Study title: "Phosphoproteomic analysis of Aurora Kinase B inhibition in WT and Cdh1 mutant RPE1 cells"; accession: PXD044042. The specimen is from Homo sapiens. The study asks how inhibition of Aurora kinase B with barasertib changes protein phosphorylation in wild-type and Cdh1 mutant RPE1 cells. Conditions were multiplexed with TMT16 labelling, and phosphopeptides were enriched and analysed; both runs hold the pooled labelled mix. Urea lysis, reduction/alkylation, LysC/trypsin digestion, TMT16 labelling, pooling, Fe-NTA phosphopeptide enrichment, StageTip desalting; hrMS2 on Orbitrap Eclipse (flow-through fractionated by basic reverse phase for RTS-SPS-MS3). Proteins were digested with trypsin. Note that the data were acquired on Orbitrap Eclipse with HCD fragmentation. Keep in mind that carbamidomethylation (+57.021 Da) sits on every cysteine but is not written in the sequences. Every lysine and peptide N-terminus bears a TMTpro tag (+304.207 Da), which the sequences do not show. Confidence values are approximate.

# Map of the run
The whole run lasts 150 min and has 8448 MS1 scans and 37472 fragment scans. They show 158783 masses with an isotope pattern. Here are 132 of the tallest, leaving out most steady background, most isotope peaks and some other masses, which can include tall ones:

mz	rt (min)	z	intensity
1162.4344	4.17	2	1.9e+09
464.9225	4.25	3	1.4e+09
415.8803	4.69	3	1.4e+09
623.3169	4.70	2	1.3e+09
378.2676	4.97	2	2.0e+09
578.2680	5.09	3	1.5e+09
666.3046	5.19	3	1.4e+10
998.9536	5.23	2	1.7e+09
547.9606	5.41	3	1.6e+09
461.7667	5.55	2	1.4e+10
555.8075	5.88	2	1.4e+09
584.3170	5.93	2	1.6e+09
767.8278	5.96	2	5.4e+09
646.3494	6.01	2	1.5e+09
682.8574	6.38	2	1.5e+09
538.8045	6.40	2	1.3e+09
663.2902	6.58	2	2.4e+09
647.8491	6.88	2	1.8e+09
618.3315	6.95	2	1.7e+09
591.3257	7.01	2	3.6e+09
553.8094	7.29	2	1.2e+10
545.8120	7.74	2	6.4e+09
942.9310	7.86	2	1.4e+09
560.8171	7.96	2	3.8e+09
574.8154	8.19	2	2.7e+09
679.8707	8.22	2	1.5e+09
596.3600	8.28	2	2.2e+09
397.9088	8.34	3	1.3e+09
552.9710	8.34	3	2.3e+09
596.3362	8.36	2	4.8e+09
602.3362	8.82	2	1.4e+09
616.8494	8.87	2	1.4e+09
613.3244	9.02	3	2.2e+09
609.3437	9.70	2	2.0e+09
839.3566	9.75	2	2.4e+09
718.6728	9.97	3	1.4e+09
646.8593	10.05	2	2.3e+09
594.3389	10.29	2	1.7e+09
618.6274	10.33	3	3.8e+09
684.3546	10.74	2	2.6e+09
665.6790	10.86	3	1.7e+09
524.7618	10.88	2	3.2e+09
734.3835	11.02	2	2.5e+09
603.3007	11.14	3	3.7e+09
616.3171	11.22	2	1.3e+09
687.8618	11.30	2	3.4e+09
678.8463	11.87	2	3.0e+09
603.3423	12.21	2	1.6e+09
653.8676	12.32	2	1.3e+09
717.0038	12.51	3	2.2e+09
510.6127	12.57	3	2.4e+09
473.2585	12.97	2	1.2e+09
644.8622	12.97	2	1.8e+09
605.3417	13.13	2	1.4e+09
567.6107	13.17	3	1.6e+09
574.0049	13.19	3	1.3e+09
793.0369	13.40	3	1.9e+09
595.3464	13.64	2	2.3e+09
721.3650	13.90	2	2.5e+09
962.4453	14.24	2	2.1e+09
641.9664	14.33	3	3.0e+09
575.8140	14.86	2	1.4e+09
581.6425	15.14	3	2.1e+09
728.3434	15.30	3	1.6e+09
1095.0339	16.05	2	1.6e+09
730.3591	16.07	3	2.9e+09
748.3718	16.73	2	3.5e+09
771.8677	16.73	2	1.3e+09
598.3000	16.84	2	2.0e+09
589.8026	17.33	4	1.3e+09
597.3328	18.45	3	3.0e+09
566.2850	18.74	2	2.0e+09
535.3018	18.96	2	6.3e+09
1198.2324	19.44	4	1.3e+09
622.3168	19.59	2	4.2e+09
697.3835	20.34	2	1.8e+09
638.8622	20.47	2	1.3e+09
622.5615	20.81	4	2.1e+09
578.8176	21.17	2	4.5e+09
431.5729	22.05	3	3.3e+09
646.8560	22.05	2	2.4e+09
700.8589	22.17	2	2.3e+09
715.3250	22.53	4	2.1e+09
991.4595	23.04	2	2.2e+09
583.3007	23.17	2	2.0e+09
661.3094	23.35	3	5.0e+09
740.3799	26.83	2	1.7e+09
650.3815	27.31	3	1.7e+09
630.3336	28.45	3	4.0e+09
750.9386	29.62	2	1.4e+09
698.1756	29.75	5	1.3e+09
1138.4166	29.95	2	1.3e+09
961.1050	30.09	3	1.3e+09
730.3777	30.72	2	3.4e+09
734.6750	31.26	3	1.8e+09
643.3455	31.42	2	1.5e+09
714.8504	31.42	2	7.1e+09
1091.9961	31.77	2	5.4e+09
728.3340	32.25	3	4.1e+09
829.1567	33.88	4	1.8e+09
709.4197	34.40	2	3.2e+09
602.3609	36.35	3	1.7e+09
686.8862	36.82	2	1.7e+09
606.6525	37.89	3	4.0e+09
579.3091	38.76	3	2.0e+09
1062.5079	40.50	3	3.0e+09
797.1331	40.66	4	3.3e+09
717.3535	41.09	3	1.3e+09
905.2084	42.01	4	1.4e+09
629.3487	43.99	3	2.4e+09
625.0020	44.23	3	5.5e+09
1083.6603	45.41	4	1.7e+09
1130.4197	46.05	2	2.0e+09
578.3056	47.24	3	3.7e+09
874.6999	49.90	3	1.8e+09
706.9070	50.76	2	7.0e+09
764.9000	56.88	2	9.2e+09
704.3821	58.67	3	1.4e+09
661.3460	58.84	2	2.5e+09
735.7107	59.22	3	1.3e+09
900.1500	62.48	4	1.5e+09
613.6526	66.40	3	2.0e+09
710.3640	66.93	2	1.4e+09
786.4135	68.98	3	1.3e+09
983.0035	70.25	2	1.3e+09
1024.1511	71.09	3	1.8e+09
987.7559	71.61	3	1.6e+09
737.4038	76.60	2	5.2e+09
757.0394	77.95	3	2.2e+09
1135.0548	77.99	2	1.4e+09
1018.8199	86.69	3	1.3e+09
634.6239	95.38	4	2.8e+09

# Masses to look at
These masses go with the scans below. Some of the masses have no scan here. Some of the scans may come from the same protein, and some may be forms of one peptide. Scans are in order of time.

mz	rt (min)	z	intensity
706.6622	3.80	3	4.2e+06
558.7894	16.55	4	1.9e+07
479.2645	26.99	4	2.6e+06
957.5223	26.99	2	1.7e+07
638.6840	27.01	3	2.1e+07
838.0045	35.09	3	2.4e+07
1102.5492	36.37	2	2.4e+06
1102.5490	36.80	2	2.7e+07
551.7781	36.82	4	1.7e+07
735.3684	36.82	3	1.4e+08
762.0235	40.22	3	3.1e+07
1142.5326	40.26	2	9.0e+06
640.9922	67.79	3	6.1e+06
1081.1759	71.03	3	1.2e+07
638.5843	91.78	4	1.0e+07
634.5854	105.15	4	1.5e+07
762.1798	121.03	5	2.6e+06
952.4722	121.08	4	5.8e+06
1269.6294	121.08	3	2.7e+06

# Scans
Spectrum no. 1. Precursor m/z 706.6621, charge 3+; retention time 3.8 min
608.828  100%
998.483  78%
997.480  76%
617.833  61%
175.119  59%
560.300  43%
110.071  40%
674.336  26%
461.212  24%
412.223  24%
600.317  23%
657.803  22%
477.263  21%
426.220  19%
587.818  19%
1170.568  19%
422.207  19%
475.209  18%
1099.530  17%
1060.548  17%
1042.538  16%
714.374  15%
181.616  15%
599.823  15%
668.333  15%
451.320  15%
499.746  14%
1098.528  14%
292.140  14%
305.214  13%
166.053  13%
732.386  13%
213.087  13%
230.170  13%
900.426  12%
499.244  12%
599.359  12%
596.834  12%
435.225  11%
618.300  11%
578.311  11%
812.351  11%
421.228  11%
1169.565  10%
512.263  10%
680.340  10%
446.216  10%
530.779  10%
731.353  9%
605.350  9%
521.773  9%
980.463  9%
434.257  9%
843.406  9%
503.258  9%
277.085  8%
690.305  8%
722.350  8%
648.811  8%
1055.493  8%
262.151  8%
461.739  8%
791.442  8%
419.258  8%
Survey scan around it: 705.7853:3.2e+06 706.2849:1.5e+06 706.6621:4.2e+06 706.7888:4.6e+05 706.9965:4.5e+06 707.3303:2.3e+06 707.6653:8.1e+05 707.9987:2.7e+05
Likeliest peptide: GDT[Phospho]PGHATPGHGGATSSAR, 99%
Source protein: Splicing factor 3B subunit 1 (SF3B1, O75533)
Explained peaks: [(110.071, "imm H"), (175.119, "y1"), (292.140, "internal-PGH"), (305.214, "intact tag"), (422.207, "y9(2+)"), (426.220, "b6-98(2+)"), (461.739, "b7-98(2+)"), (475.209, "b6(2+)"), (477.263, "b2"), (499.244, "y11(2+)"), (499.746, "y11(2+)+i"), (503.258, "y5-18"), (512.263, "b8-98(2+)"), (560.300, "b3-98"), (714.374, "b5-98"), (812.351, "b5"), (843.406, "y9"), (900.426, "y10"), (997.480, "y11"), (998.483, "y11+i"), (1098.528, "y12"), (1099.530, "y12+i"), (1169.565, "y13")]

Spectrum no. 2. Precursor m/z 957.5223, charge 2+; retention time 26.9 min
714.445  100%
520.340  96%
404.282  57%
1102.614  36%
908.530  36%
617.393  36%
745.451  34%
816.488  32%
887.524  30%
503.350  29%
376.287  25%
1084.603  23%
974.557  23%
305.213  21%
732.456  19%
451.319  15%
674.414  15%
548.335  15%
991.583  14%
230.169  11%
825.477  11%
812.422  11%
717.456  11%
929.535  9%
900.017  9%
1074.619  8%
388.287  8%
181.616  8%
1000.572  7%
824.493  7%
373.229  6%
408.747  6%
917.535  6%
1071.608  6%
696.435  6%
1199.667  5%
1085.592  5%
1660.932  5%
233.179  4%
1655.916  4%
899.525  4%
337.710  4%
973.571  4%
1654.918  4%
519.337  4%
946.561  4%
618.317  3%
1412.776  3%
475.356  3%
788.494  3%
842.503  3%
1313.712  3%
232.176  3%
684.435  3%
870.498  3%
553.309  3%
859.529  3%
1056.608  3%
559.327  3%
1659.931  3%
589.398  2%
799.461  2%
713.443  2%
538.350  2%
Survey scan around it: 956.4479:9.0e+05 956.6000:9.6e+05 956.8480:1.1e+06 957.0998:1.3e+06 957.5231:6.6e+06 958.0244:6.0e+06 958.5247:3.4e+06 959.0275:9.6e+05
Likeliest peptide: VVNGAAASQPPS[Phospho]K, 99%
Source protein: Splicing factor 3B subunit 1 (SF3B1, O75533)
Explained peaks: [(305.213, "intact tag"), (376.287, "a1"), (404.282, "b1"), (451.319, "y1"), (475.356, "a2"), (503.350, "b2"), (520.340, "y2-98"), (589.398, "a3"), (617.393, "b3"), (618.317, "y2"), (674.414, "b4"), (714.445, "y4-98"), (717.456, "a5"), (745.451, "b5"), (788.494, "a6"), (799.461, "b6-17"), (812.422, "y4"), (816.488, "b6"), (842.503, "y5-98"), (859.529, "a7"), (870.498, "b7-17"), (887.524, "b7"), (908.530, "prec-98(2+)"), (929.535, "y6-98"), (946.561, "a8"), (974.557, "b8"), (1000.572, "y7-98"), (1071.608, "y8-98"), (1074.619, "a9"), (1084.603, "b9-18"), (1085.592, "b9-17"), (1102.614, "b9"), (1199.667, "b10"), (1313.712, "y11-98"), (1412.776, "y12-98")]

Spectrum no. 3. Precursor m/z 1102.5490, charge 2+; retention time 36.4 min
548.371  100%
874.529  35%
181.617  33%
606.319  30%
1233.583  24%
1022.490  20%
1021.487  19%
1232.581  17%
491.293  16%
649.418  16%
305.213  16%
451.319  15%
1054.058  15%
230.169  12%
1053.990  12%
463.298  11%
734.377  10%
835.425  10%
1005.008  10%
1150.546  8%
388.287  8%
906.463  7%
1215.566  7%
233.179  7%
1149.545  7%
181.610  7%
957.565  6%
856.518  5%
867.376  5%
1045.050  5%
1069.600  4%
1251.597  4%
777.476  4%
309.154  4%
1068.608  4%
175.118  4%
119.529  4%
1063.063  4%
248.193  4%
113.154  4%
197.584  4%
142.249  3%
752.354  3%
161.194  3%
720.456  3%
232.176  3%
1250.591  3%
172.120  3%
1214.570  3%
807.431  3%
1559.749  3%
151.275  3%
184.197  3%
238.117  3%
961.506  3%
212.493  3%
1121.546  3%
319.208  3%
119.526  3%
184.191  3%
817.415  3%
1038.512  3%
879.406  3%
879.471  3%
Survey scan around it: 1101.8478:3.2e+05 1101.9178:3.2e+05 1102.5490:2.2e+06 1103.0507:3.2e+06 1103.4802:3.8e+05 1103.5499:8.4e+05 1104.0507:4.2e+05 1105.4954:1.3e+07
Likeliest peptide: WDQTADQT[Phospho]PGATPK, 99%
Source protein: Splicing factor 3B subunit 1 (SF3B1, O75533)
Explained peaks: [(305.213, "intact tag"), (451.319, "y1"), (463.298, "a1"), (491.293, "b1"), (548.371, "y2"), (606.319, "b2"), (649.418, "y3"), (720.456, "y4"), (734.377, "b3"), (777.476, "y5"), (807.431, "a4"), (817.415, "b4-18"), (835.425, "b4"), (856.518, "y6-18"), (874.529, "y6"), (906.463, "b5"), (957.565, "y7-98"), (1021.487, "b6"), (1022.490, "b6+i"), (1038.512, "y7-17"), (1121.546, "a7"), (1149.545, "b7"), (1150.546, "b7+i"), (1232.581, "b8-98"), (1233.583, "b8-98+i")]

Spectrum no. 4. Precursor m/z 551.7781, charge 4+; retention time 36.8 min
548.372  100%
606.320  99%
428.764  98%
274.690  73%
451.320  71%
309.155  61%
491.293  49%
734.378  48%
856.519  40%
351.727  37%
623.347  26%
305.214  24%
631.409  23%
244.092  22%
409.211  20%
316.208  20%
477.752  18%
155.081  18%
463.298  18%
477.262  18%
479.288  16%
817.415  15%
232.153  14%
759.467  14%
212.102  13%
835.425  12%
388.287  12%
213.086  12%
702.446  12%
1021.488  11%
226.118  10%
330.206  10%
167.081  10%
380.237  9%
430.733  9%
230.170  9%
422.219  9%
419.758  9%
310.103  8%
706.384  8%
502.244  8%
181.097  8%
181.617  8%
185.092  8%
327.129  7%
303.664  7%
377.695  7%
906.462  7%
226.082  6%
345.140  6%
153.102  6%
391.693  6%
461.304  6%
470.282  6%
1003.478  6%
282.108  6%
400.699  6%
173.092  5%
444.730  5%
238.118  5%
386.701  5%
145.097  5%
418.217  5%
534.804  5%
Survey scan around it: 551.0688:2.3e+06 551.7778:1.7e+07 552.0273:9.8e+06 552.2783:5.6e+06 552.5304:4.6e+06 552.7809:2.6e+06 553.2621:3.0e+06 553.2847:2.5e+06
The same neutral mass as scan 3, in a different charge state and at about the same time. A modification may sit on another residue here, which would move the fragments between the two sites. The peaks in common include scan 3's b1, b2, b3, b4, b5, b6, y1 and y2.
Likeliest peptide: WDQTADQTPGAT[Phospho]PK, 99%
Source protein: Splicing factor 3B subunit 1 (SF3B1, O75533)
Explained peaks: [(145.097, "internal-TA-28"), (155.081, "internal-PG"), (173.092, "internal-TA"), (226.118, "internal-PGA"), (244.092, "internal-DQ"), (274.690, "y2(2+)"), (305.214, "intact tag"), (316.208, "y3-98(2+)"), (327.129, "internal-DQT-18"), (345.140, "internal-DQT"), (351.727, "y4-98(2+)"), (380.237, "y5-98(2+)"), (428.764, "y6-98(2+)"), (451.320, "y1"), (463.298, "a1"), (477.752, "y6(2+)"), (479.288, "y7-98(2+)"), (491.293, "b1"), (548.372, "y2"), (606.320, "b2"), (631.409, "y3-98"), (702.446, "y4-98"), (706.384, "a3"), (734.378, "b3"), (759.467, "y5-98"), (817.415, "b4-18"), (835.425, "b4"), (856.519, "y6-98"), (906.462, "b5"), (1003.478, "b6-18"), (1021.488, "b6")]

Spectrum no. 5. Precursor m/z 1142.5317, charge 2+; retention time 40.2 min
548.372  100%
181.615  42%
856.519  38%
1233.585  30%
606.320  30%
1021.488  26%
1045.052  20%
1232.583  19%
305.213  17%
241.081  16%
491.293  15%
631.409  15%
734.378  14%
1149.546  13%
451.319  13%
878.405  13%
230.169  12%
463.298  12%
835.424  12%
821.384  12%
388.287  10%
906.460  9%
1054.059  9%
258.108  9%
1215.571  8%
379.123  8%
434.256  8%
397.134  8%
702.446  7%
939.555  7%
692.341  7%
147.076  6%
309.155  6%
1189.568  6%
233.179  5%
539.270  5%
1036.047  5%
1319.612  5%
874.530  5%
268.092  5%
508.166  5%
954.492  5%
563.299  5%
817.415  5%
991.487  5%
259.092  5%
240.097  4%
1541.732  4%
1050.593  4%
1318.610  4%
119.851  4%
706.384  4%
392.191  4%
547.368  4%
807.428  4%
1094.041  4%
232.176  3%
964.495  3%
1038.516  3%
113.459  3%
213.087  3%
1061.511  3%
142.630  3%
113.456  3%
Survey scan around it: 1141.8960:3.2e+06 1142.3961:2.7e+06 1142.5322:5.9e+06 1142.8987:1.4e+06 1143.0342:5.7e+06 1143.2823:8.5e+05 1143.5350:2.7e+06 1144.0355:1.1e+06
Compared with scan 3, the neutral mass is about 79.97 Da heavier. The peaks in common include that scan's b2, b3, b4, b5, b6, b7, y1 and y2. Shifted by that mass: scan 3's y6 to 954.492.
Likeliest peptide: WDQTADQT[Phospho]PGAT[Phospho]PK, 99%
Source protein: Splicing factor 3B subunit 1 (SF3B1, O75533)
Explained peaks: [(305.213, "intact tag"), (451.319, "y1"), (463.298, "a1"), (491.293, "b1"), (548.372, "y2"), (606.320, "b2"), (631.409, "y3-98"), (702.446, "y4-98"), (706.384, "a3"), (734.378, "b3"), (807.428, "a4"), (817.415, "b4-18"), (835.424, "b4"), (856.519, "y6-98"), (906.460, "b5"), (954.492, "y6"), (1021.488, "b6"), (1149.546, "b7"), (1232.583, "b8-98")]

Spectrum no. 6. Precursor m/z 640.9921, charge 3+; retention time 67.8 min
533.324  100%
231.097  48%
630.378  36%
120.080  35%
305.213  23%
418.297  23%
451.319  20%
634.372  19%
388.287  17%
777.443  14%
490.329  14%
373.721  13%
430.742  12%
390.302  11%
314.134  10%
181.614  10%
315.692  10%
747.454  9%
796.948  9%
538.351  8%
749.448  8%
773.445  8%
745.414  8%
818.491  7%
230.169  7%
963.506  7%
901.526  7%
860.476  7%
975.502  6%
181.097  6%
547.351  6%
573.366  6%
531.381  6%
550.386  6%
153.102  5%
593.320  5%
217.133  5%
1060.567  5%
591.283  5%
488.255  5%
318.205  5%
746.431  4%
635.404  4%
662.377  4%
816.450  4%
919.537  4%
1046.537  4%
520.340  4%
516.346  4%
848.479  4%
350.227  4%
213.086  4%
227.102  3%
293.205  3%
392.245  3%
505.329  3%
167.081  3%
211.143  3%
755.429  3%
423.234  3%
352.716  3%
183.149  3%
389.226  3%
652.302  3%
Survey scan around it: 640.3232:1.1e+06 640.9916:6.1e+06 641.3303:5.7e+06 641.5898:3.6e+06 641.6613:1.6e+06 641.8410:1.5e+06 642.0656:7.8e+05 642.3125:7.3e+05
Likeliest peptide: LDPFADGGKT[Phospho]PD, 99%
Source protein: Splicing factor 3B subunit 1 (SF3B1, O75533)
Explained peaks: [(120.080, "imm F"), (213.086, "y2-18"), (231.097, "y2"), (305.213, "intact tag"), (314.134, "y3-98"), (373.721, "y4-98(2+)"), (390.302, "a1"), (418.297, "b1"), (430.742, "y6-98(2+)"), (488.255, "y7-98(2+)"), (490.329, "internal-GK"), (505.329, "a2"), (533.324, "b2"), (547.351, "internal-GGK"), (630.378, "b3"), (662.377, "internal-DGGK"), (746.431, "y4-98"), (749.448, "a4"), (755.429, "b9(2+)"), (777.443, "b4"), (796.948, "b10-98(2+)"), (848.479, "b5"), (860.476, "y6-98"), (963.506, "b6"), (975.502, "y7-98"), (1046.537, "y8-98")]

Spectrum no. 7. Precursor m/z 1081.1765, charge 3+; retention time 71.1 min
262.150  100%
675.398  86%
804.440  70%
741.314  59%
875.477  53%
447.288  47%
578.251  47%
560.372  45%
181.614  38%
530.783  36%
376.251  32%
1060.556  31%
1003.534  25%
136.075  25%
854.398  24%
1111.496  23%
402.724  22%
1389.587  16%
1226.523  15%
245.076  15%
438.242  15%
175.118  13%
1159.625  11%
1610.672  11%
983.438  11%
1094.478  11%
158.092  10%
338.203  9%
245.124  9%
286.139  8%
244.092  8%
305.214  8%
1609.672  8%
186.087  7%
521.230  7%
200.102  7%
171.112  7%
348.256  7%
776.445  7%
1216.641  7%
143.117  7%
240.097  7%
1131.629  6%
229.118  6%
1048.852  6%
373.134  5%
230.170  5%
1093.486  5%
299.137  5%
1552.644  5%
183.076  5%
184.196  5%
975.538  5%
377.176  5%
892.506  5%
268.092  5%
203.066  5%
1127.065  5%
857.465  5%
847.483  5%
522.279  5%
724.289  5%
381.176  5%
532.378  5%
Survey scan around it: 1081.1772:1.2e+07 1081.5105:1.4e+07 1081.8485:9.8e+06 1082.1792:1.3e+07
Likeliest peptide: AALDEAQGVGLDSTGYYDQEIYGGSDSR, 99%
Source protein: Splicing factor 3B subunit 1 (SF3B1, O75533)
Explained peaks: [(136.075, "imm Y"), (143.117, "internal-GL-28"), (158.092, "y1-17"), (171.112, "internal-GL"), (175.118, "y1"), (186.087, "internal-QG"), (200.102, "internal-AQ"), (203.066, "internal-DS"), (229.118, "internal-LD"), (244.092, "internal-DQ"), (245.076, "internal-DE"), (245.124, "y2-17"), (262.150, "y2"), (286.139, "internal-GLD"), (305.214, "intact tag"), (348.256, "a1"), (373.134, "internal-DQE"), (376.251, "b1"), (377.176, "y3"), (447.288, "b2"), (521.230, "y5"), (532.378, "a3"), (560.372, "b3"), (578.251, "y6"), (675.398, "b4"), (724.289, "y7-17"), (741.314, "y7"), (776.445, "a5"), (804.440, "b5"), (847.483, "a6"), (854.398, "y8"), (857.465, "b6-18"), (875.477, "b6"), (975.538, "a7"), (983.438, "y9"), (1003.534, "b7"), (1060.556, "b8"), (1093.486, "y10-18"), (1094.478, "y10-17"), (1111.496, "y10"), (1131.629, "a9"), (1159.625, "b9"), (1216.641, "b10"), (1226.523, "y11"), (1389.587, "y12"), (1552.644, "y13"), (1609.672, "y14"), (1610.672, "y14+i")]

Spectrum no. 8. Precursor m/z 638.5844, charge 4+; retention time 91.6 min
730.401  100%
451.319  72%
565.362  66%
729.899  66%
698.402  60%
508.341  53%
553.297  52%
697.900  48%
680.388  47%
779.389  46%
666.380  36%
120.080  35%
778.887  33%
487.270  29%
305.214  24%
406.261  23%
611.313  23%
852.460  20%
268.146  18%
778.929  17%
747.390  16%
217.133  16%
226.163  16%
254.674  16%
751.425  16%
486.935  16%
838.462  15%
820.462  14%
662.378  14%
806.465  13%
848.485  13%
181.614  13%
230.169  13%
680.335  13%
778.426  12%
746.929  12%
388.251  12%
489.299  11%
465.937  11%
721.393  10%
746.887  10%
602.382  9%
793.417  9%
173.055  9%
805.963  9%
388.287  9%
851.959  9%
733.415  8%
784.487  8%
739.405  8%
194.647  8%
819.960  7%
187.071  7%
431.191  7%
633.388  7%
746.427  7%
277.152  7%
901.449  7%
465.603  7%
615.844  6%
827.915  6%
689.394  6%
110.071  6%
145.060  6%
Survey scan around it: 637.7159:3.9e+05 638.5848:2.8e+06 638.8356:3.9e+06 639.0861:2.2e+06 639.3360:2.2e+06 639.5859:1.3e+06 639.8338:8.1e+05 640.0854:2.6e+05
Likeliest peptide: TM[Oxidation]IIS[Phospho]PERLDPFADGGK, 99%
Source protein: Splicing factor 3B subunit 1 (SF3B1, O75533)
Explained peaks: [(120.080, "imm F"), (145.060, "internal-DG-28"), (173.055, "internal-DG"), (187.071, "internal-AD"), (226.163, "y1(2+)"), (254.674, "y2(2+)"), (305.214, "intact tag"), (406.261, "b1"), (431.191, "internal-DPFA"), (451.319, "y1"), (489.299, "b2-64"), (508.341, "y2"), (553.297, "b2"), (565.362, "y3"), (602.382, "b3-64"), (611.313, "internal-PERLD"), (615.844, "b8-98(2+)"), (662.378, "y4-18"), (666.380, "b3"), (680.388, "y4"), (729.899, "b10-98(2+)"), (730.401, "b10-98(2+)+i"), (733.415, "y5-18"), (751.425, "y5"), (778.426, "b11-98(2+)"), (778.887, "b10(2+)"), (778.929, "b11-98(2+)+i"), (779.389, "b10(2+)+i"), (848.485, "b5-98"), (851.959, "b12-98(2+)")]

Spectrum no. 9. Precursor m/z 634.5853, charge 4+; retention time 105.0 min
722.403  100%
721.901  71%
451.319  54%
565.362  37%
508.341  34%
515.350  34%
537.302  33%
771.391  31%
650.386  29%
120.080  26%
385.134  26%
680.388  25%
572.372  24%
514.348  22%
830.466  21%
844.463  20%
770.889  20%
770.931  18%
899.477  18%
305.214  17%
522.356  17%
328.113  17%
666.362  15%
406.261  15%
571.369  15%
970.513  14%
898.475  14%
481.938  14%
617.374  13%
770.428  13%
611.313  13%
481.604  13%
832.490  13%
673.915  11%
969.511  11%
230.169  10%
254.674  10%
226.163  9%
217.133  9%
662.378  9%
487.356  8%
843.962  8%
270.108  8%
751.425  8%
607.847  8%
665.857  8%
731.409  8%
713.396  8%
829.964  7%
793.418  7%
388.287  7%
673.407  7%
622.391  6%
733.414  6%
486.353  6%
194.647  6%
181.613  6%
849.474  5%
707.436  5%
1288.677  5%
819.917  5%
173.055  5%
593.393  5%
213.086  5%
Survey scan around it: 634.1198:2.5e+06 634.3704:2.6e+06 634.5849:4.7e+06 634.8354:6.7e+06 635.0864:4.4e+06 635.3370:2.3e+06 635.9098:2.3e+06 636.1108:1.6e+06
Relative to scan 8, the neutral mass is about 16.00 Da lighter. The peaks in common include scan 8's b1, y1, y1(2+), y2, y2(2+), y3, y4 and y5. Moved by the same mass, divided by the ion's charge: that scan's b2 to 537.302, b3 to 650.386, b10(2+) to 770.889.
Likeliest peptide: TMIIS[Phospho]PERLDPFADGGK, 99%
Source protein: Splicing factor 3B subunit 1 (SF3B1, O75533)
Explained peaks: [(120.080, "imm F"), (173.055, "internal-DG"), (213.086, "internal-DP"), (226.163, "y1(2+)"), (254.674, "y2(2+)"), (305.214, "intact tag"), (406.261, "b1"), (451.319, "y1"), (508.341, "y2"), (537.302, "b2"), (565.362, "y3"), (607.847, "b8-98(2+)"), (611.313, "internal-PERLD"), (622.391, "a3"), (650.386, "b3"), (662.378, "y4-18"), (680.388, "y4"), (721.901, "b10-98(2+)"), (722.403, "b10-98(2+)+i"), (733.414, "y5-18"), (751.425, "y5"), (770.428, "b11-98(2+)"), (770.889, "b10(2+)"), (770.931, "b11-98(2+)+i"), (771.391, "b10(2+)+i"), (832.490, "b5-98"), (843.962, "b12-98(2+)")]

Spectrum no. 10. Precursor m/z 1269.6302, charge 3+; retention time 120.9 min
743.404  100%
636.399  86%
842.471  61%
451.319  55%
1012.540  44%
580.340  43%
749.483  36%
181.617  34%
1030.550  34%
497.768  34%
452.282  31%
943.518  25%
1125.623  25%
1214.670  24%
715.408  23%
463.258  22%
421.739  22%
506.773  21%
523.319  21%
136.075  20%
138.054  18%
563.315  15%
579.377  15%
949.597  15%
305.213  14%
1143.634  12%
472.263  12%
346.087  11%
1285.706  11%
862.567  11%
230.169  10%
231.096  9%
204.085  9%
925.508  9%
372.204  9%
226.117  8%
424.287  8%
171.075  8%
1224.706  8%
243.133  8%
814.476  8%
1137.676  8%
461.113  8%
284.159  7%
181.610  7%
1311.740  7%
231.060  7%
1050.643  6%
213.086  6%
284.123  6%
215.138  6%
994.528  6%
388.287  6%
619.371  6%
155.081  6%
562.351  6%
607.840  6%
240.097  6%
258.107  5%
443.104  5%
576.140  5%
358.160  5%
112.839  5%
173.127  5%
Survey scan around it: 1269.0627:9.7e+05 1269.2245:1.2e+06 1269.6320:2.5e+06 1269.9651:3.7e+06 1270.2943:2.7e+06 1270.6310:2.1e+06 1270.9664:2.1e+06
Likeliest peptide: FAGYVTSIAATELEDDDDDYSSSTSLLGQK, 99%
Source protein: Splicing factor 3B subunit 1 (SF3B1, O75533)
Explained peaks: [(136.075, "imm Y"), (213.086, "internal-TE-18"), (215.138, "internal-EL-28"), (231.060, "internal-DD"), (231.096, "internal-TE"), (243.133, "internal-EL"), (305.213, "intact tag"), (346.087, "internal-DDD"), (358.160, "internal-LED"), (424.287, "a1"), (451.319, "y1"), (452.282, "b1"), (461.113, "internal-DDDD"), (523.319, "b2"), (562.351, "y2-17"), (579.377, "y2"), (580.340, "b3"), (619.371, "y3-17"), (636.399, "y3"), (715.408, "a4"), (743.404, "b4"), (749.483, "y4"), (814.476, "a5"), (842.471, "b5"), (862.567, "y5"), (925.508, "b6-18"), (943.518, "b6"), (949.597, "y6"), (1012.540, "b7-18"), (1030.550, "b7"), (1050.643, "y7"), (1125.623, "b8-18"), (1137.676, "y8"), (1143.634, "b8"), (1214.670, "b9"), (1224.706, "y9"), (1285.706, "b10"), (1311.740, "y10")]

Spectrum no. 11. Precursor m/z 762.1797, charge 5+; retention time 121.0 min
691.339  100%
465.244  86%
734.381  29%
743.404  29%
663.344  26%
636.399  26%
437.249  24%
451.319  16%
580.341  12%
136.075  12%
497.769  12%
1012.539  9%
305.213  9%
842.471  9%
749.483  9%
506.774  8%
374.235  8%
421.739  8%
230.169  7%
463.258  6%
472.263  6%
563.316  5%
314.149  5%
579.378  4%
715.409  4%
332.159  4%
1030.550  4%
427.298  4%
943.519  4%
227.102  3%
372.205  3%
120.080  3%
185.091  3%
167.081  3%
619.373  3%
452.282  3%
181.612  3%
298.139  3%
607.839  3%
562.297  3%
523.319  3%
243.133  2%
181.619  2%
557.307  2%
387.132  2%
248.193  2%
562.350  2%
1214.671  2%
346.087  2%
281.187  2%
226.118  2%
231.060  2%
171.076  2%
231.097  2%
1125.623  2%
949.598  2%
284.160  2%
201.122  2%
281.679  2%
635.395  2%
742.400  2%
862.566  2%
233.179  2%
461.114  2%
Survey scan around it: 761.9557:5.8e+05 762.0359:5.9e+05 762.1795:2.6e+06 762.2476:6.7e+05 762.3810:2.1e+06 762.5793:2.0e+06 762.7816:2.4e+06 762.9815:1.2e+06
Same neutral mass as scan 10, at another charge and at about the same time. Recurring here: scan 10's b7, b9, y1, y2, y3, y4, y5 and y6.
Likeliest peptide: FAGYVTSIAATELEDDDDDYSSSTSLLGQK, 90%
Source protein: Splicing factor 3B subunit 1 (SF3B1, O75533)
Explained peaks: [(120.080, "imm F"), (136.075, "imm Y"), (281.679, "y2-17(2+)"), (305.213, "intact tag"), (346.087, "internal-DDD"), (451.319, "y1"), (452.282, "b1"), (461.114, "internal-DDDD"), (523.319, "b2"), (562.350, "y2-17"), (579.378, "y2"), (580.341, "b3"), (619.373, "y3-17"), (636.399, "y3"), (715.409, "a4"), (743.404, "b4"), (749.483, "y4"), (842.471, "b5"), (862.566, "y5"), (943.519, "b6"), (949.598, "y6"), (1012.539, "b7-18"), (1030.550, "b7"), (1125.623, "b8-18"), (1214.671, "b9")]

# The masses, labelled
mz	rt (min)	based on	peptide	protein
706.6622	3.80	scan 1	GDT[Phospho]PGHATPGHGGATSSAR	SF3B1
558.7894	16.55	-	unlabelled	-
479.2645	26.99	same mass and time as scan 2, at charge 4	VVNGAAASQPPS[Phospho]K	SF3B1
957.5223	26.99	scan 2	VVNGAAASQPPS[Phospho]K	SF3B1
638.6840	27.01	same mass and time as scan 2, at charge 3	VVNGAAASQPPS[Phospho]K	SF3B1
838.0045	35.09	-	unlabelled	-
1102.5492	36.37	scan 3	WDQTADQT[Phospho]PGATPK	SF3B1
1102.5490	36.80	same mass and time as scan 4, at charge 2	WDQTADQTPGAT[Phospho]PK	SF3B1
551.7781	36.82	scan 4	WDQTADQTPGAT[Phospho]PK	SF3B1
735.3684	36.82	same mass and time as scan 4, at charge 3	WDQTADQTPGAT[Phospho]PK	SF3B1
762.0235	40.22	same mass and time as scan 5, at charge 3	WDQTADQT[Phospho]PGAT[Phospho]PK	SF3B1
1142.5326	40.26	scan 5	WDQTADQT[Phospho]PGAT[Phospho]PK	SF3B1
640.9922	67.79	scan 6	LDPFADGGKT[Phospho]PD	SF3B1
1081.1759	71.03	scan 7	AALDEAQGVGLDSTGYYDQEIYGGSDSR	SF3B1
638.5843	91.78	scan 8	TM[Oxidation]IIS[Phospho]PERLDPFADGGK	SF3B1
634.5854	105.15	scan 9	TMIIS[Phospho]PERLDPFADGGK	SF3B1
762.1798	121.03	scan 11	FAGYVTSIAATELEDDDDDYSSSTSLLGQK	SF3B1
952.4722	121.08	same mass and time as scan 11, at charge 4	FAGYVTSIAATELEDDDDDYSSSTSLLGQK	SF3B1
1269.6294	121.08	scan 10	FAGYVTSIAATELEDDDDDYSSSTSLLGQK	SF3B1

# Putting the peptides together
- Scans 1, 2, 3, 4, 5, 6, 7, 8, 9, 10 and 11: 7 peptides of Splicing factor 3B subunit 1 (SF3B1, O75533). These scans cover residues 23-80, 125-144, 183-195, 200-213 and 271-289 of its 1304 residues.